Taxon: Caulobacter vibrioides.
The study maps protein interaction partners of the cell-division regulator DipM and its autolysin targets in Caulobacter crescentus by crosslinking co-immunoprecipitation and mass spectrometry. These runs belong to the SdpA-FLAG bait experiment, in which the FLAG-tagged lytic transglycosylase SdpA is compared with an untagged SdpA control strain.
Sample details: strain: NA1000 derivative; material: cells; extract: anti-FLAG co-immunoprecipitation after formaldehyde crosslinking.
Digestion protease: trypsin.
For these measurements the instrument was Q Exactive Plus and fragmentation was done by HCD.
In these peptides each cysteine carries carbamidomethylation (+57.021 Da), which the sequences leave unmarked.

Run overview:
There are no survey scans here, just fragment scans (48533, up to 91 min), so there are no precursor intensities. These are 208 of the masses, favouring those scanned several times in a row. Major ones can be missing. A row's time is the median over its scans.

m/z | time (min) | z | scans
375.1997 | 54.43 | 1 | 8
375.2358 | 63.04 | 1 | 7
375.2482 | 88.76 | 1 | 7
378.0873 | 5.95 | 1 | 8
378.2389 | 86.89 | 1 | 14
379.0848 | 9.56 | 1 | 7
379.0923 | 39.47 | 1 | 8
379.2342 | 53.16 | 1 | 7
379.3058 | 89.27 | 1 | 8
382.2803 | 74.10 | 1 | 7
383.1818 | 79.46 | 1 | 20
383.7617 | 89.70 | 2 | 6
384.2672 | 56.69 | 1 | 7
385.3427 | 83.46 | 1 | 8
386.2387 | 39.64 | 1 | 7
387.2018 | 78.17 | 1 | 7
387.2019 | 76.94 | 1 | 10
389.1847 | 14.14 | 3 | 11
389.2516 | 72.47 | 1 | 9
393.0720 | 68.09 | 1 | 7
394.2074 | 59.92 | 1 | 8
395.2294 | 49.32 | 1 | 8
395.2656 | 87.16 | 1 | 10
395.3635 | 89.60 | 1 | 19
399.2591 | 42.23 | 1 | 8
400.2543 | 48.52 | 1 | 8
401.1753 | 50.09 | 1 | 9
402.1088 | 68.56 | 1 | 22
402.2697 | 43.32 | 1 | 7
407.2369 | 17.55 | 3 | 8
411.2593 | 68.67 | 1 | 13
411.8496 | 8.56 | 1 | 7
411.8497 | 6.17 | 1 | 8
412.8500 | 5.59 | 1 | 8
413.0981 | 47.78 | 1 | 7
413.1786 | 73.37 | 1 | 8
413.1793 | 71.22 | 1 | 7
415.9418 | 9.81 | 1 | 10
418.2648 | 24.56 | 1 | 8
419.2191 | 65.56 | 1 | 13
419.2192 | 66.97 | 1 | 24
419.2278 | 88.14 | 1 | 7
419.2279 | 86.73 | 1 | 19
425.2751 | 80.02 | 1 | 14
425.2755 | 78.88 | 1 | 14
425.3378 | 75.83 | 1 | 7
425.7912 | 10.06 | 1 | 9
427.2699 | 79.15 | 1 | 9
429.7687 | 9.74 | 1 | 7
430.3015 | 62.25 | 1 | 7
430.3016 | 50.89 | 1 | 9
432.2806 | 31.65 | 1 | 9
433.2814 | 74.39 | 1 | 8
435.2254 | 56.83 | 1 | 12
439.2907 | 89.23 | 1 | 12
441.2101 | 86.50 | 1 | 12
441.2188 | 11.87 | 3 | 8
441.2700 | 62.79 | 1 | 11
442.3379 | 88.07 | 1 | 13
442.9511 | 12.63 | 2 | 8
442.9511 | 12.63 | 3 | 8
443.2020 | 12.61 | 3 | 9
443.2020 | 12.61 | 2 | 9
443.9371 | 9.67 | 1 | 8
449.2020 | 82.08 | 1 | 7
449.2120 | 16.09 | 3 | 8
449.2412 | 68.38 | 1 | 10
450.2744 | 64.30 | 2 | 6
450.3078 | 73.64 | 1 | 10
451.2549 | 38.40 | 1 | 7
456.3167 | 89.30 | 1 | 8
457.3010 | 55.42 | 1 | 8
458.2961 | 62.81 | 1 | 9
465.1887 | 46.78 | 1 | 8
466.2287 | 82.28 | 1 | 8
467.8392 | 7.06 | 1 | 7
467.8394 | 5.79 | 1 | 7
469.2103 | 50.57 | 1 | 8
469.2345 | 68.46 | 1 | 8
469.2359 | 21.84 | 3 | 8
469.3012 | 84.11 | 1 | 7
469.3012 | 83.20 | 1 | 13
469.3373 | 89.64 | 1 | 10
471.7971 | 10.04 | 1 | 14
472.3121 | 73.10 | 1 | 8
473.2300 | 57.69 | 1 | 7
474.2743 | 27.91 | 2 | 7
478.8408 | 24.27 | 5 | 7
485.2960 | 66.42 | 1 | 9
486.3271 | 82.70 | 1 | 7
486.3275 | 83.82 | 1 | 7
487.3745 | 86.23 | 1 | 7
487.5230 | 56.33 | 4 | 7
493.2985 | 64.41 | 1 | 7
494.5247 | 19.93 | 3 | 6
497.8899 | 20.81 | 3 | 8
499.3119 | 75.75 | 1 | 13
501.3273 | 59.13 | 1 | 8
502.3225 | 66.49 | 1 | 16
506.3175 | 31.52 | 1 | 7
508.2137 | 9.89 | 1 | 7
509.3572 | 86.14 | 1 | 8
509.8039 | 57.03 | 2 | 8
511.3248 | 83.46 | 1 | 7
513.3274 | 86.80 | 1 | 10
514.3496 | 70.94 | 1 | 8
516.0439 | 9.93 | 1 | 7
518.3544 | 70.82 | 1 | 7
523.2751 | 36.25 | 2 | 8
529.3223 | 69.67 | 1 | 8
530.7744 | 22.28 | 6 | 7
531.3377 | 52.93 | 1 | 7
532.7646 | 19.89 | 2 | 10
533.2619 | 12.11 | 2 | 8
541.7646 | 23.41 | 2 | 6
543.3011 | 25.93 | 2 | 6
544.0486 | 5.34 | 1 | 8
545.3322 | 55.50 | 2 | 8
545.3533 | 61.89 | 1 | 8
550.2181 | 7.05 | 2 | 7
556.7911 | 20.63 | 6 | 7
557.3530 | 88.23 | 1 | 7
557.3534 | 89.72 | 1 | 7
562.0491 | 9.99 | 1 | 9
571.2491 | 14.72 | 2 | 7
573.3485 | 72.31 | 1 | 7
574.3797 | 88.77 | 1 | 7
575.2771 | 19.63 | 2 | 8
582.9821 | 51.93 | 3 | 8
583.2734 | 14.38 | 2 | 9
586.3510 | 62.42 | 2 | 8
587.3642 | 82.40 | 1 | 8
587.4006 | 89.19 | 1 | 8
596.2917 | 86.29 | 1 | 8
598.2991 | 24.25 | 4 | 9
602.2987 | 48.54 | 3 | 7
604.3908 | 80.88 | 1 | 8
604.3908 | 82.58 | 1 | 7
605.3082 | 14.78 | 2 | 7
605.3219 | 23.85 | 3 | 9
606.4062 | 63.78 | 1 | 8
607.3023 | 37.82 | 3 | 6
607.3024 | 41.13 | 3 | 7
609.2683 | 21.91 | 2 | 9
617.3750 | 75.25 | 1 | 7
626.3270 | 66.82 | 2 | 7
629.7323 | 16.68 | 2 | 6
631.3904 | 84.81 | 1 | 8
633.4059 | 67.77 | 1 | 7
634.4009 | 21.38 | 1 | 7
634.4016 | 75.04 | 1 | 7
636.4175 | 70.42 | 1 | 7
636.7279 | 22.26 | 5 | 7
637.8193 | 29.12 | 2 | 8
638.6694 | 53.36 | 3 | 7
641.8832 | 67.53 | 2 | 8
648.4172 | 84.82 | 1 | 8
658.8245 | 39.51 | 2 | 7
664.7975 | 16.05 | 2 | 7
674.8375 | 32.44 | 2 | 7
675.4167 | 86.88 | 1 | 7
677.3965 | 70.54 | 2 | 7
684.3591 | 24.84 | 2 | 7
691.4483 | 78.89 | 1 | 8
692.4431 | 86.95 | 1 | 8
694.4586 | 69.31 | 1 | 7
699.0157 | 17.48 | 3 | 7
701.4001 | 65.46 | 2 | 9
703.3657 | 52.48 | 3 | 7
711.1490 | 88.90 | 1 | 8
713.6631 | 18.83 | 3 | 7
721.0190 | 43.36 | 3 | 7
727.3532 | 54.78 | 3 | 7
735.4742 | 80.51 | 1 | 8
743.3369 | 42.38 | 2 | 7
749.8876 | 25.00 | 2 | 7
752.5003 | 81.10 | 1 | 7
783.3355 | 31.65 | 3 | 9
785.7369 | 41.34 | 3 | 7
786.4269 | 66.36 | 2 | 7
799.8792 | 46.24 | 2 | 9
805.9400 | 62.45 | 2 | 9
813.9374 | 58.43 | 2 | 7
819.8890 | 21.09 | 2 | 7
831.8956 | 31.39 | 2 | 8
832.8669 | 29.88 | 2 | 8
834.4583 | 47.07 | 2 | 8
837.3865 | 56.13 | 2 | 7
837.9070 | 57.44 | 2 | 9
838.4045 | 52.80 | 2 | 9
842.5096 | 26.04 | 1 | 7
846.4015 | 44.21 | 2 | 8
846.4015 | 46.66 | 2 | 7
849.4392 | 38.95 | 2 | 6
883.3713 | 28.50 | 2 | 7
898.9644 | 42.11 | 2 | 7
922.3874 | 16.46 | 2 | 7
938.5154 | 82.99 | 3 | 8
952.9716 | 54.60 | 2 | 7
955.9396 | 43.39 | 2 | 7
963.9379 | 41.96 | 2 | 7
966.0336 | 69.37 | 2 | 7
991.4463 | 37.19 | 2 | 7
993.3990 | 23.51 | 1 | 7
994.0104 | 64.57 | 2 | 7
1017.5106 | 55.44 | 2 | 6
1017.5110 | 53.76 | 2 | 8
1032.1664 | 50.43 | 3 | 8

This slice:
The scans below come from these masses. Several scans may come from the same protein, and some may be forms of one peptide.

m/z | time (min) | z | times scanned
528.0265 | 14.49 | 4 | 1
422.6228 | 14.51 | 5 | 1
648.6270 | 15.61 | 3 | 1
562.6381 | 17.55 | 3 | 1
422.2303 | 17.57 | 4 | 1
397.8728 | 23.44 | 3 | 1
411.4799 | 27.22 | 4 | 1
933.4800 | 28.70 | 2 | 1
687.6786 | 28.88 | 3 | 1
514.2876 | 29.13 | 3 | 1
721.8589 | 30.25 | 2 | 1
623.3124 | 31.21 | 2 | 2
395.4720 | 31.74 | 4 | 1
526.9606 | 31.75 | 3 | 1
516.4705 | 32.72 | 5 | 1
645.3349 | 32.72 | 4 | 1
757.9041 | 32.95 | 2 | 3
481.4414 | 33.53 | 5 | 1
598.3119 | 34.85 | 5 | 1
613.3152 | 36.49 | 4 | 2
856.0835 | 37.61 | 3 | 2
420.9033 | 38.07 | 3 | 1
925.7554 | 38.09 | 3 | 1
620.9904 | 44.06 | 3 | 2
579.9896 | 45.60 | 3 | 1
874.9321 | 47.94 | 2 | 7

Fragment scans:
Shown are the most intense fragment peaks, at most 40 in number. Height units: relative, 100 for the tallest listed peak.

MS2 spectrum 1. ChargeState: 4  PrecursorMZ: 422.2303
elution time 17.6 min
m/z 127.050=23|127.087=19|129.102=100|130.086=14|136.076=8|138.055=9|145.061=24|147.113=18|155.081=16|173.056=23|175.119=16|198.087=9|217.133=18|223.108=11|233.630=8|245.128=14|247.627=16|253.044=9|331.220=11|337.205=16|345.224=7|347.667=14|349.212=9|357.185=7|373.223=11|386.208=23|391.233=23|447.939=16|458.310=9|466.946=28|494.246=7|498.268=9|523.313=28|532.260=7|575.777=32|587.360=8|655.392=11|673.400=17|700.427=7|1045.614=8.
Ranked matches:
- DGDGPAKPFKGPKPFK (high, 99%)
Protein: DEAD-box RNA helicase-like protein (CCNA_01546, A0A0H3C896)
Peak annotations:
129.102  y1-H2O
130.086  y1-NH3
145.061  a2
147.113  y1
173.056  b2
337.205  y6^2
349.212  y9^3
373.223  y3-H2O
391.233  y3
447.939  y12^3
466.946  y13^3
523.313  y9^2
575.777  b12-NH3^2
587.360  y10^2
655.392  PFKGPK internal
673.400  y6
1045.614  y9
Further peaks fit a co-eluting peptide: RAEHAELIAVR [z=3] - y1 175.119, y3 345.224, b3 357.185, y4 458.310, b4 494.246

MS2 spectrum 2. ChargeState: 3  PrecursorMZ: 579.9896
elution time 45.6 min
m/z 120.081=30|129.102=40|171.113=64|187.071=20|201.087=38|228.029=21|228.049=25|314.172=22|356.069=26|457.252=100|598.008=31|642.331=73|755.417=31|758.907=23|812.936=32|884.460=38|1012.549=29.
Ranked matches:
- LGEAELLKELGQPNAR (fairly high, 90%)
Protein: Lipoprotein (CCNA_03168, A0A0H3CE45)
Peak annotations:
171.113  b2
187.071  GE internal
201.087  EA internal
314.172  AEL internal
457.252  y4
642.331  y6
755.417  y7
812.936  y15^2
884.460  y8
1012.549  y9

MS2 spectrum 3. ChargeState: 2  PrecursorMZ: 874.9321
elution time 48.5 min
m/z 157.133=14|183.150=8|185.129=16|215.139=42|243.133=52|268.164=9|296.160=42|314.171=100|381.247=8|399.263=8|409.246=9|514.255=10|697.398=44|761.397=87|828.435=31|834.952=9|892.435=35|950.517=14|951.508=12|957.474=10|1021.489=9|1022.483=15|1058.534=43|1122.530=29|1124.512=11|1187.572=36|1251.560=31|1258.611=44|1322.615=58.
Ranked matches:
- EIAIAETEMPGLM[+15.9949]ATR (high, 98%)
Protein: Adenosylhomocysteinase (ahcY, Q9ABH0)
Peak annotations:
157.133  IA-CO internal
185.129  IA internal
215.139  a2
243.133  b2
268.164  PGL internal
296.160  b3-H2O
314.171  b3
409.246  b4-H2O
697.398  y7-CH4SO
761.397  y7
828.435  y8-CH4SO
892.435  y8
1021.489  y9
1058.534  y10-CH4SO
1122.530  y10
1124.512  b11-H2O
1187.572  y11-CH4SO
1251.560  y11
1258.611  y12-CH4SO
1322.615  y12

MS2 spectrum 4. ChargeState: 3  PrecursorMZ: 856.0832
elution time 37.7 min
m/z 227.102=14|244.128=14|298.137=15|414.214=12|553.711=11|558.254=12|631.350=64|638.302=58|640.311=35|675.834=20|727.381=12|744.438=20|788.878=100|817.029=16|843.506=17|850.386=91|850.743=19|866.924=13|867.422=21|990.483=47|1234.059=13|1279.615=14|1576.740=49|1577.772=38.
Ranked matches:
- KDQADYIGVPEAGPFKPDHYRY (fairly high, 90%)
Protein: Adenosylhomocysteinase (ahcY, Q9ABH0)
Peak annotations:
227.102  b2-NH3
244.128  b2
298.137  PEA internal
558.254  b5
638.302  y4
640.311  y10^2
675.834  y11^2
788.878  y13^2
850.386  y6
866.924  y15^2
867.422  y15^2 iso1
990.483  b9
1279.615  y10
1576.740  y13

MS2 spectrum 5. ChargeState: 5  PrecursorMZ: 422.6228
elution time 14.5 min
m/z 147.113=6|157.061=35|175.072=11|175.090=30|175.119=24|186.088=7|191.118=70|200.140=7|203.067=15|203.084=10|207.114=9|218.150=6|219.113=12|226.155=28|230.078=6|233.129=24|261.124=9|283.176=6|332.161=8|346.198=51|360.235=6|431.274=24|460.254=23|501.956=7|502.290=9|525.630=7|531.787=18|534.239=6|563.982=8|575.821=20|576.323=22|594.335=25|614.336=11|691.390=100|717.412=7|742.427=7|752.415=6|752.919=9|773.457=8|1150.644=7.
Ranked matches:
- AFSDNAAGPKPYAKPYAGKR (fairly high, 90%)
Protein: DEAD-box RNA helicase-like protein (CCNA_01546, A0A0H3C896)
Peak annotations:
175.072  SD-CO internal
175.119  y1
186.088  NA internal
191.118  a2
200.140  AK internal
203.067  SD internal
219.113  b2
226.155  PK internal
230.078  DN internal
233.129  PY-CO internal
261.124  PY internal
283.176  GPK internal
332.161  PYA internal
346.198  y6^2
360.235  y3
431.274  y4
460.254  KPYA internal
501.956  y14^3
502.290  y14^3 iso1
525.630  y15^3
575.821  y10^2
576.323  y10^2 iso1
594.335  y5
691.390  y6
1150.644  y10

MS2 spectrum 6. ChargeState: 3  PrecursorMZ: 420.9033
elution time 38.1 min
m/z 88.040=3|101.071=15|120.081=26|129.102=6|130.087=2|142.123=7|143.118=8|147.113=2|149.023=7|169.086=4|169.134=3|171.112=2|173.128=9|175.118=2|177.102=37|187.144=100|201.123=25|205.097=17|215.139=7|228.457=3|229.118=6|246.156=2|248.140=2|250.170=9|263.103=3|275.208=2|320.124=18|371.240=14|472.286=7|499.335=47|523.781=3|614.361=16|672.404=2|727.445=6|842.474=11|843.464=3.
Ranked matches:
- TIGFDIDPVRK (high, 99%)
Protein: 3-isopropylmalate dehydratase small subunit (leuD, B8GY65)
Peak annotations:
88.040  Imm-D
120.081  Imm-F
129.102  y1-H2O
130.087  y1-NH3
143.118  IG-CO internal
147.113  y1
171.112  IG internal
177.102  GF-CO internal
187.144  a2
201.123  DI-CO internal
205.097  GF internal
215.139  b2
229.118  DI internal
250.170  y4^2
263.103  FD internal
320.124  GFD internal
499.335  y4
523.781  y9^2
614.361  y5
727.445  y6
842.474  y7

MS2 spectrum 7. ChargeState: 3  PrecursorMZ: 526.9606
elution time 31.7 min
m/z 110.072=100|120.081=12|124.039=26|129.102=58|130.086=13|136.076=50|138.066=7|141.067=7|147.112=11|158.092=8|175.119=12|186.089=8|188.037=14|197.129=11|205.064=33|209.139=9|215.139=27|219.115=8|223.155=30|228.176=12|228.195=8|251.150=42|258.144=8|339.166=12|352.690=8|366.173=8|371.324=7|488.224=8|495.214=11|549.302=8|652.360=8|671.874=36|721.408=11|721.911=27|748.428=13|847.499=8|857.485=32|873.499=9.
Ranked matches:
- HLDEKVAFLHLEK (high, 99%)
Protein: Adenosylhomocysteinase (ahcY, Q9ABH0)
Peak annotations:
110.072  Imm-H
120.081  Imm-F
129.102  y1-H2O
130.086  y1-NH3
147.112  y1
223.155  a2
251.150  b2
258.144  y2-H2O
352.690  b6-H2O^2
366.173  b3
495.214  b4
652.360  b11^2
721.408  y12^2
857.485  y7

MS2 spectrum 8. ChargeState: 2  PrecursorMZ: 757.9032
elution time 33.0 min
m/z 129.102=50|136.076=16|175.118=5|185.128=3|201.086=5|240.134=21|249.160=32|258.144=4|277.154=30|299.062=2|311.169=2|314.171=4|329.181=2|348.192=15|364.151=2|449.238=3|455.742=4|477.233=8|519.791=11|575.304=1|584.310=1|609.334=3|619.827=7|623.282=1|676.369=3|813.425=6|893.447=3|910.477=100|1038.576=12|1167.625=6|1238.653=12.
Ranked matches:
- YLAEKPGFYSAIR (high, 99%)
Protein: Adenosylhomocysteinase (ahcY, Q9ABH0)
Peak annotations:
136.076  Imm-Y
175.118  y1
185.128  LA internal
201.086  AE internal
240.134  EK-H2O internal
249.160  a2
258.144  EK internal
277.154  b2
311.169  AEK-H2O internal
314.171  LAE internal
329.181  AEK internal
348.192  b3
449.238  a4
455.742  y8^2
477.233  b4
519.791  y9^2
575.304  y10-H2O^2
584.310  y10^2
609.334  y5
619.827  y11^2
623.282  PGFYSA internal
676.369  y12^2
813.425  y7
893.447  y8-NH3
910.477  y8
1038.576  y9
1238.653  y11

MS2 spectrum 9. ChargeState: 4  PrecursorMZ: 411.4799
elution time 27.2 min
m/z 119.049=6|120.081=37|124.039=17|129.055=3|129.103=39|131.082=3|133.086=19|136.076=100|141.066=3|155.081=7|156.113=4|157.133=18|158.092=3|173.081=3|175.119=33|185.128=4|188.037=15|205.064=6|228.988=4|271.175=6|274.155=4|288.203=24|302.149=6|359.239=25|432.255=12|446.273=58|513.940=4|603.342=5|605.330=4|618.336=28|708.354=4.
Ranked matches:
- KYLAEKPGFYSAIR (fairly high, 90%)
Protein: Adenosylhomocysteinase (ahcY, Q9ABH0)
Peak annotations:
120.081  Imm-F
136.076  Imm-Y
155.081  PG internal
157.133  LA-CO internal
158.092  y1-NH3
175.119  y1
185.128  LA internal
271.175  y2-NH3
274.155  b2-H2O
288.203  y2
302.149  PGF internal
359.239  y3
446.273  y4
605.330  b5

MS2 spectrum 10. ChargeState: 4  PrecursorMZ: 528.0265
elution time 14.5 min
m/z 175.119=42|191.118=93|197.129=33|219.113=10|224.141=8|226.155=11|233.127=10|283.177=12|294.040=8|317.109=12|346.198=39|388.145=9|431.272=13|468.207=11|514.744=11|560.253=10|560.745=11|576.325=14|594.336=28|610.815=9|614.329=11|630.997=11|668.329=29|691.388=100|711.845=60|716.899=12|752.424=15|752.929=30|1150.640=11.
Same neutral mass as scan 5, at another charge and at about the same time. Recurring here: that scan's b2, y1, y4, y5, y6, y6^2 and y10.
Ranked matches:
- AFSDNAAGPKPYAKPYAGKR (fairly high, 90%)
Protein: DEAD-box RNA helicase-like protein (CCNA_01546, A0A0H3C896)
Peak annotations:
175.119  y1
191.118  a2
219.113  b2
226.155  PK internal
283.177  GPK internal
317.109  SDN internal
346.198  y6^2
388.145  SDNA internal
431.272  y4
594.336  y5
630.997  y18^3
691.388  y6
716.899  y13^2
752.424  y14^2
1150.640  y10

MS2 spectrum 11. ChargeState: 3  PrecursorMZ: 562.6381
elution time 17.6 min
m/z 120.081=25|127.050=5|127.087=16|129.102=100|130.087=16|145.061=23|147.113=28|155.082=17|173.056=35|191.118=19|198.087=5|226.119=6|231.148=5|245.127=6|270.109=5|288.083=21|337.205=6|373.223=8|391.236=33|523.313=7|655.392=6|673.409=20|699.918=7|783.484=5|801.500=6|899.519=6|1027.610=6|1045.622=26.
The same neutral mass as scan 1, in a different charge state and at about the same time. Recurring here: scan 1's b2, y1, y3, y6, y6^2, y9 and y9^2.
Ranked matches:
- DGDGPAKPFKGPKPFK (fairly high, 90%)
Protein: DEAD-box RNA helicase-like protein (CCNA_01546, A0A0H3C896)
Peak annotations:
120.081  Imm-F
127.087  GP-CO internal
129.102  y1-H2O
130.087  y1-NH3
145.061  a2
147.113  y1
155.082  GP internal
173.056  b2
226.119  GPA internal
245.127  PF internal
270.109  DGP internal
288.083  b3
337.205  y6^2
373.223  y3-H2O
391.236  y3
523.313  y9^2
655.392  PFKGPK internal
673.409  y6
699.918  y13^2
801.500  y7
1045.622  y9

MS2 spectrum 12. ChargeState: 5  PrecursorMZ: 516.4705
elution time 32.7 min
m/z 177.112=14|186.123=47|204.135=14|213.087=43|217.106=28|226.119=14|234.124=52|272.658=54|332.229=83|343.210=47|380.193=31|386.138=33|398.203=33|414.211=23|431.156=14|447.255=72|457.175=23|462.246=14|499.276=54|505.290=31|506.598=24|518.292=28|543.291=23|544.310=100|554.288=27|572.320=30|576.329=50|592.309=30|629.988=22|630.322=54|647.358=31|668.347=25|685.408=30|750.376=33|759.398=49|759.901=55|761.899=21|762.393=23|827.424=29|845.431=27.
Ranked matches:
- NFKWDEIKPQVHHVEFPDGKK (fairly high, 90%)
Protein: Adenosylhomocysteinase (ahcY, Q9ABH0)
Peak annotations:
234.124  a2
272.658  y5^2
332.229  y3
398.203  PDGK internal
431.156  WDE internal
447.255  y4
462.246  PQVH internal
506.598  y13^3
544.310  y5
629.988  b15^3
668.347  y17^3
759.398  y13^2
759.901  y13^2 iso1
761.899  b12^2

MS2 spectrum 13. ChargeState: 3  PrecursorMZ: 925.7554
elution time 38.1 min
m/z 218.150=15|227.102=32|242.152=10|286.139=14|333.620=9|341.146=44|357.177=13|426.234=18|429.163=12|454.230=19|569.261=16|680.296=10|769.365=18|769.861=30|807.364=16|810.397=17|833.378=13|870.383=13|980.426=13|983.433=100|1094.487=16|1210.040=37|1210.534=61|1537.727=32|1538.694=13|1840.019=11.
Ranked matches:
- AGLDPENLPESDPSKMNFGSGGNQDAK (fairly high, 90%)
Protein: Nitropropane dioxygenase/trans-enoyl-CoA reductase family protein (CCNA_02457, A0A0H3CC55)
Peak annotations:
218.150  y2
227.102  PE internal
242.152  b3
286.139  GLD internal
341.146  PEN internal
357.177  b4
426.234  a5
429.163  PESD internal
454.230  b5
680.296  b7-NH3
769.365  y15^2
769.861  y15^2 iso1
810.397  b8
833.378  y9
870.383  y17^2
980.426  y10
983.433  y19^2
1094.487  y11
1210.040  y23^2
1210.534  y23^2 iso1
1537.727  y15

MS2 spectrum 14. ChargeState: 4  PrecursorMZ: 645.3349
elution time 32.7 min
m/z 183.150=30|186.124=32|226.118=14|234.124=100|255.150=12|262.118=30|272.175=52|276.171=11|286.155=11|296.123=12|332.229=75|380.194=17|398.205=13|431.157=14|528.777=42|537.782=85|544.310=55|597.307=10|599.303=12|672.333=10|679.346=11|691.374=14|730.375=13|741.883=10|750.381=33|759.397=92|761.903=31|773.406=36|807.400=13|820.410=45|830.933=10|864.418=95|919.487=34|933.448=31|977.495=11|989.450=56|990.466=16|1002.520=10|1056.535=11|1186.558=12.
Same neutral mass as scan 12, in a different charge state and at about the same time. Shared peaks include scan 12's y3, y5 and y13^2.
Ranked matches:
- NFKWDEIKPQVHHVEFPDGKK (high, 99%)
Protein: Adenosylhomocysteinase (ahcY, Q9ABH0)
Peak annotations:
186.124  GK internal
226.118  PQ internal
234.124  a2
262.118  b2
276.171  FK internal
332.229  y3
398.205  PDGK internal
431.157  WDE internal
528.777  y9^2
544.310  y5
597.307  y10^2
599.303  PQVHH internal
691.374  y6
730.375  y18^3
759.397  y13^2
919.487  y8
933.448  b7

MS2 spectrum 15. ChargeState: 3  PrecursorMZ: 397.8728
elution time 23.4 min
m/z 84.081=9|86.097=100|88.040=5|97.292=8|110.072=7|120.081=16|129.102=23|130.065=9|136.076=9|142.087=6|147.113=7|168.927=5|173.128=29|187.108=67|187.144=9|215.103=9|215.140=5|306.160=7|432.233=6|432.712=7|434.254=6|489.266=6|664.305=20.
Ranked matches:
- DVITVDDMRK (high, 99%)
Protein: Adenosylhomocysteinase (ahcY, Q9ABH0)
Peak annotations:
84.081  Imm-K-NH3
86.097  Imm-L/I
88.040  a1
129.102  y1-H2O
147.113  y1
187.108  a2
187.144  IT-CO internal
215.103  b2
215.140  IT internal
432.712  y7^2
434.254  y3
489.266  y8^2
664.305  y5

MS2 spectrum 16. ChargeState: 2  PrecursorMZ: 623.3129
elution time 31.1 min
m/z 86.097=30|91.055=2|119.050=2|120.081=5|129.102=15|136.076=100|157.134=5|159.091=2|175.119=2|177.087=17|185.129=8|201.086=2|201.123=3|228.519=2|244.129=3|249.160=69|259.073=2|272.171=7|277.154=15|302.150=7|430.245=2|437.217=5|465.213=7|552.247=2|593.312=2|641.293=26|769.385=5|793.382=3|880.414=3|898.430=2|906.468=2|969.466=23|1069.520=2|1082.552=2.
Compared with scan 8, the neutral mass is about 269.18 Da lighter. Recurring here: scan 8's b2. Shifted by that mass: that scan's y8 to 641.293 (y6 here), y9 to 769.385 (y7 here), y11 to 969.466 (y9 here).
Ranked matches:
- YLAEKPGFYSA (high, 99%)
Protein: Adenosylhomocysteinase (ahcY, Q9ABH0)
Peak annotations:
86.097  Imm-L/I
120.081  Imm-F
136.076  Imm-Y
157.134  LA-CO internal
177.087  y2
185.129  LA internal
201.086  AE internal
249.160  a2
277.154  b2
302.150  PGF internal
430.245  KPGF internal
465.213  PGFY internal
552.247  PGFYS internal
641.293  y6
769.385  y7
880.414  y8-H2O
898.430  y8
906.468  b8
969.466  y9
1082.552  y10

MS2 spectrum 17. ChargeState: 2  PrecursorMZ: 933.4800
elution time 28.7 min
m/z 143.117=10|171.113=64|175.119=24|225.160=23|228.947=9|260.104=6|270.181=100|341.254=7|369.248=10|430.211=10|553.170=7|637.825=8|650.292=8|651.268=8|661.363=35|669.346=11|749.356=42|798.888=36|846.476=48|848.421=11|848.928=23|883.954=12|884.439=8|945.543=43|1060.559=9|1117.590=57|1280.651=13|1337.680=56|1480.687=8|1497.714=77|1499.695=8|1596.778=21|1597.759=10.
Ranked matches:
- VAVVCGYGDVGKGSAASLR (high, 99%)
Protein: Adenosylhomocysteinase (ahcY, Q9ABH0)
Peak annotations:
143.117  a2
171.113  b2
175.119  y1
260.104  VC internal
270.181  b3
341.254  a4
369.248  b4
430.211  AVVC internal
661.363  y7
669.346  y14^2
749.356  b7
798.888  y16^2
846.476  y9
848.421  y17^2
848.928  y17^2 iso1
883.954  y18^2
945.543  y10
1060.559  y11
1117.590  y12
1280.651  y13
1337.680  y14
1480.687  y15-NH3
1497.714  y15
1596.778  y16

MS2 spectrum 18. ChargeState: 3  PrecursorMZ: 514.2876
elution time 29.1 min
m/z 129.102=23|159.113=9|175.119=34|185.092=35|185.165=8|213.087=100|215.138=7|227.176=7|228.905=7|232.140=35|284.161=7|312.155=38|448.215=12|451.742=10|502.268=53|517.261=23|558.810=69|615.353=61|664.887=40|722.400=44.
Ranked matches:
- PDVILTGASGRIEGR (high, 99%)
Protein: Alpha/beta hydrolase family protein (CCNA_01943, A0A0H3C8L2)
Peak annotations:
175.119  y1
185.092  a2
213.087  b2
215.138  LT internal
227.176  IL internal
232.140  y2
284.161  a3
312.155  b3
451.742  y9^2
502.268  y10^2
558.810  y11^2
615.353  y12^2
664.887  y13^2
722.400  y14^2

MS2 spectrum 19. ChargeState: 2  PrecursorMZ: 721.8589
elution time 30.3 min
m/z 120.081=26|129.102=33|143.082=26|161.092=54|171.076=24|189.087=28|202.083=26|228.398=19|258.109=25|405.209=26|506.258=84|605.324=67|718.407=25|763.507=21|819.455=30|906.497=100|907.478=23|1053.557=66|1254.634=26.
Ranked matches:
- STSNFSTLVTSGNK (high, 99%)
Protein: Flagellar hook protein FlgE (flgE, P35806)
Peak annotations:
120.081  Imm-F
129.102  y1-H2O
161.092  a2
171.076  b2-H2O
189.087  b2
202.083  SN internal
258.109  b3-H2O
405.209  y4
506.258  y5
605.324  y6
718.407  y7
819.455  y8
906.497  y9
1053.557  y10
1254.634  y12

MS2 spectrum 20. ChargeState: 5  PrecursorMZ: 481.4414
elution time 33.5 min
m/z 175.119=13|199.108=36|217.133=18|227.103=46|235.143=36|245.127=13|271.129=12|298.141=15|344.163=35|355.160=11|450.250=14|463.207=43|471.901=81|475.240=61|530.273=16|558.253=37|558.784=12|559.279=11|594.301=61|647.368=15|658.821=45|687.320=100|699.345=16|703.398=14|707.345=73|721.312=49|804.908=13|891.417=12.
Against scan 4, the neutral mass is about 163.06 Da lighter. Shared peaks include scan 4's b5. Moved by the same mass, divided by the ion's charge: that scan's y4 to 475.240 (y3 here), y6 to 687.320 (y5 here), y10^2 to 558.784 (y9^2 here), y11^2 to 594.301 (y10^2 here), y13^2 to 707.345 (y12^2 here).
Ranked matches:
- KDQADYIGVPEAGPFKPDHYR (high, 99%)
Protein: Adenosylhomocysteinase (ahcY, Q9ABH0)
Peak annotations:
175.119  y1
217.133  PF-CO internal
227.103  b2-NH3
245.127  PF internal
298.141  PEA internal
344.163  y5^2
355.160  b3-NH3
471.901  y12^3
475.240  y3
530.273  y8^2
558.253  b5
558.784  y9^2
594.301  y10^2
658.821  y11^2
687.320  y5
707.345  y12^2
721.312  b6
891.417  b8

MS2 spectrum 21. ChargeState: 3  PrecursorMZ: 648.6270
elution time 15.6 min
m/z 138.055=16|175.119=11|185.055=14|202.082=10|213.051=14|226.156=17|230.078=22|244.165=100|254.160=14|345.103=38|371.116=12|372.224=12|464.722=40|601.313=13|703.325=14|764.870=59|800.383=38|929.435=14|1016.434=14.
Ranked matches:
- DNDAPRPYSPQDSEGAPK (fairly high, 90%)
Protein: DEAD-box RNA helicase-like protein (CCNA_01546, A0A0H3C896)
Peak annotations:
202.082  a2
213.051  b2-NH3
226.156  y2-H2O
230.078  b2
244.165  y2
254.160  PR internal
345.103  b3
372.224  y4
464.722  y9^2
703.325  y7
764.870  y14^2
800.383  y15^2
1016.434  b9

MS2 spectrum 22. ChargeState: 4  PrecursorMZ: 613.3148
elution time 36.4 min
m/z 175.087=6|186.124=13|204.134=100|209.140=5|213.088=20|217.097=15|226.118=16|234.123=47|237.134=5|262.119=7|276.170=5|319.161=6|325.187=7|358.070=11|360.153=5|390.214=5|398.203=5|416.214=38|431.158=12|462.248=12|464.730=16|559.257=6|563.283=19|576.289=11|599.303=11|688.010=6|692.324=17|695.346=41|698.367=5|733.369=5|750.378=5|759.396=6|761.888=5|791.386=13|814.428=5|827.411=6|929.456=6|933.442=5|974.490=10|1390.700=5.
Compared with scan 14, this peptide measures about 128.08 Da lighter. The peaks in common include scan 14's b2 and b7. Moved by the same mass, divided by the ion's charge: that scan's y6 to 563.283 (y5 here), y9^2 to 464.730 (y8^2 here), y13^2 to 695.346 (y12^2 here).
Ranked matches:
- NFKWDEIKPQVHHVEFPDGK (high, 99%)
Protein: Adenosylhomocysteinase (ahcY, Q9ABH0)
Peak annotations:
186.124  y2-H2O
204.134  y2
209.140  VH-CO internal
213.088  PD internal
226.118  PQ internal
234.123  a2
237.134  VH internal
262.119  b2
276.170  FK internal
319.161  y3
325.187  PQV internal
360.153  FPD internal
390.214  b3
398.203  y4-H2O
416.214  y4
431.158  WDE internal
462.248  FKW internal
464.730  y8^2
563.283  y5
576.289  b4
599.303  PQVHH internal
692.324  y6
695.346  y12^2
759.396  y13^2
761.888  b12^2
791.386  y7
929.456  y16-NH3^2
933.442  b7

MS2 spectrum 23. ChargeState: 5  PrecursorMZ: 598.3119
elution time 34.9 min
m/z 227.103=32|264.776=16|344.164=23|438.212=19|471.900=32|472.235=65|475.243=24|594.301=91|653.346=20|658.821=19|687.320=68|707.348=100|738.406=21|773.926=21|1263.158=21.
Compared with scan 20, this peptide measures about 584.35 Da heavier. Shared peaks include scan 20's y3, y5, y5^2, y10^2, y11^2, y12^2 and y12^3.
Ranked matches:
- LTTLRKDQADYIGVPEAGPFKPDHYR (fairly high, 90%)
Protein: Adenosylhomocysteinase (ahcY, Q9ABH0)
Peak annotations:
227.103  PE internal
344.164  y5^2
471.900  y12^3
475.243  y3
594.301  y10^2
653.346  b11^2
658.821  y11^2
687.320  y5
707.348  y12^2

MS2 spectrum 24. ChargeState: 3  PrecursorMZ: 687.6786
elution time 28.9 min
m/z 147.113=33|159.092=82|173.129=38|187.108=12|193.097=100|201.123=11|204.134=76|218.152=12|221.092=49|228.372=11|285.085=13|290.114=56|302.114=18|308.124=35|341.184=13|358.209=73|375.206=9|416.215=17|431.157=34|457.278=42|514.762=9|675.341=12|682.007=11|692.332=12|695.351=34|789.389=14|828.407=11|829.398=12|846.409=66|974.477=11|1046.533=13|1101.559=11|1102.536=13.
Relative to scan 22, this peptide measures about 389.22 Da lighter. The peaks in common include that scan's y2, y4, y6 and y12^2.
Ranked matches:
- WDEIKPQVHHVEFPDGK (fairly high, 90%)
Protein: Adenosylhomocysteinase (ahcY, Q9ABH0)
Peak annotations:
147.113  y1
159.092  Imm-W
187.108  y2-NH3
204.134  y2
302.114  b2
416.215  y4
431.157  b3
682.007  prec-NH3^3
692.332  y6
695.351  y12^2

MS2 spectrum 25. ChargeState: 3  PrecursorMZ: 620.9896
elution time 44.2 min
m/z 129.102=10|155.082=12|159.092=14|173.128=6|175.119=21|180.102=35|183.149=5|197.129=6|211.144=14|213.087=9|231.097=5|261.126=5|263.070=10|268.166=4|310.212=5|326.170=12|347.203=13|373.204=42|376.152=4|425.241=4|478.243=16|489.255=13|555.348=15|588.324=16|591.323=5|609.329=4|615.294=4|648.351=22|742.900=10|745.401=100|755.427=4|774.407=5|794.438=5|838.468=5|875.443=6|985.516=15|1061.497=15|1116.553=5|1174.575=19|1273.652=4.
Ranked matches:
- KEIAIAETEMPGLMATR (high, 99%)
Protein: Adenosylhomocysteinase (ahcY, Q9ABH0)
Peak annotations:
155.082  PG internal
175.119  y1
213.087  ET-H2O internal
231.097  ET internal
268.166  PGL internal
347.203  y3
373.204  y7^2
425.241  b4-NH3
478.243  y4
555.348  b5
591.323  y5
648.351  y6
745.401  y7
755.427  b7
838.468  b8-H2O
985.516  b9
1116.553  b10
Further peaks fit a co-eluting peptide: IM[+15.9949]DPLVIGEEHYTVAR [z=3] - b2 261.126, b3 376.152, y5 609.329, y9 1061.497, y10 1174.575, y11 1273.652

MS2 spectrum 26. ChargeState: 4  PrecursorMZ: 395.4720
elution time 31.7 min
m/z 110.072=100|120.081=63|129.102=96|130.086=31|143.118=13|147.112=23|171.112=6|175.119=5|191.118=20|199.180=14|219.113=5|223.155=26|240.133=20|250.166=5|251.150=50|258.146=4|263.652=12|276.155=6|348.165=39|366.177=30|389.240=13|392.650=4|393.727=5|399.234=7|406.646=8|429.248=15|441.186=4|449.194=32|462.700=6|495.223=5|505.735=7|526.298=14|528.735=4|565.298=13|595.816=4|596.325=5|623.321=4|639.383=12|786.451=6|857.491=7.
The same neutral mass as scan 7, at another charge and at about the same time. The peaks in common include scan 7's b2, b3, b4, y1 and y7.
Ranked matches:
- HLDEKVAFLHLEK (high, 99%)
Protein: Adenosylhomocysteinase (ahcY, Q9ABH0)
Peak annotations:
110.072  Imm-H
120.081  Imm-F
129.102  y1-H2O
130.086  y1-NH3
143.118  VA-CO internal
147.112  y1
171.112  VA internal
191.118  AF-CO internal
219.113  AF internal
223.155  a2
251.150  b2
258.146  y2-H2O
263.652  y4^2
276.155  y2
348.165  b3-H2O
366.177  b3
389.240  y3
393.727  y6^2
429.248  y7^2
495.223  b4
526.298  y4
595.816  b10^2
623.321  b5
639.383  y5
786.451  y6
857.491  y7

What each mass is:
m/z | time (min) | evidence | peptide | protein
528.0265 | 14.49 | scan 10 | AFSDNAAGPKPYAKPYAGKR | DEAD-box RNA helicase-like protein (A0A0H3C896)
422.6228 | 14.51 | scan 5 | AFSDNAAGPKPYAKPYAGKR | DEAD-box RNA helicase-like protein (A0A0H3C896)
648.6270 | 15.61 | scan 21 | DNDAPRPYSPQDSEGAPK | DEAD-box RNA helicase-like protein (A0A0H3C896)
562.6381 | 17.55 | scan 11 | DGDGPAKPFKGPKPFK | DEAD-box RNA helicase-like protein (A0A0H3C896)
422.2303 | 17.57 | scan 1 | DGDGPAKPFKGPKPFK | DEAD-box RNA helicase-like protein (A0A0H3C896)
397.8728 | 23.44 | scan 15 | DVITVDDMRK | ahcY
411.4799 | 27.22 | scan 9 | KYLAEKPGFYSAIR | ahcY
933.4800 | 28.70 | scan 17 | VAVVCGYGDVGKGSAASLR | ahcY
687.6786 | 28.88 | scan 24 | WDEIKPQVHHVEFPDGK | ahcY
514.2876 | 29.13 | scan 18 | PDVILTGASGRIEGR | Alpha/beta hydrolase family protein (A0A0H3C8L2)
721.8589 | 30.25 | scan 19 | STSNFSTLVTSGNK | flgE
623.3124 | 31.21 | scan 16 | YLAEKPGFYSA | ahcY
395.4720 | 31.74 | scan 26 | HLDEKVAFLHLEK | ahcY
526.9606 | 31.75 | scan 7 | HLDEKVAFLHLEK | ahcY
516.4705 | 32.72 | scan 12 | NFKWDEIKPQVHHVEFPDGKK | ahcY
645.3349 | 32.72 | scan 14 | NFKWDEIKPQVHHVEFPDGKK | ahcY
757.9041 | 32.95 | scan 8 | YLAEKPGFYSAIR | ahcY
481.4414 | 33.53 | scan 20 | KDQADYIGVPEAGPFKPDHYR | ahcY
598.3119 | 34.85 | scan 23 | LTTLRKDQADYIGVPEAGPFKPDHYR | ahcY
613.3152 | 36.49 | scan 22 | NFKWDEIKPQVHHVEFPDGK | ahcY
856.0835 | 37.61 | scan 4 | KDQADYIGVPEAGPFKPDHYRY | ahcY
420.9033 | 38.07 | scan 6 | TIGFDIDPVRK | leuD
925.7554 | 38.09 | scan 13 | AGLDPENLPESDPSKMNFGSGGNQDAK | Nitropropane dioxygenase/trans-enoyl-CoA reductase family protein (A0A0H3CC55)
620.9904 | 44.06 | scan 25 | KEIAIAETEMPGLMATR | ahcY
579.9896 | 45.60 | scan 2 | LGEAELLKELGQPNAR | Lipoprotein (A0A0H3CE45)
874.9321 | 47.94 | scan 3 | EIAIAETEMPGLM[+15.9949]ATR | ahcY

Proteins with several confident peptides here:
- Scans 1, 5, 10, 11 and 21: 3 peptides of DEAD-box RNA helicase-like protein (CCNA_01546, A0A0H3C896). These scans cover residues 633-650 and 686-721 of its 741 residues.
- Scans 3, 4, 7, 8, 9, 12, 14, 15, 16, 17, 20, 22, 23, 24, 25 and 26: 14 peptides of Adenosylhomocysteinase (ahcY, Q9ABH0). These scans cover residues 17-33, 167-180, 248-266, 313-322, 346-366, 420-432 and 437-463 of its 463 residues.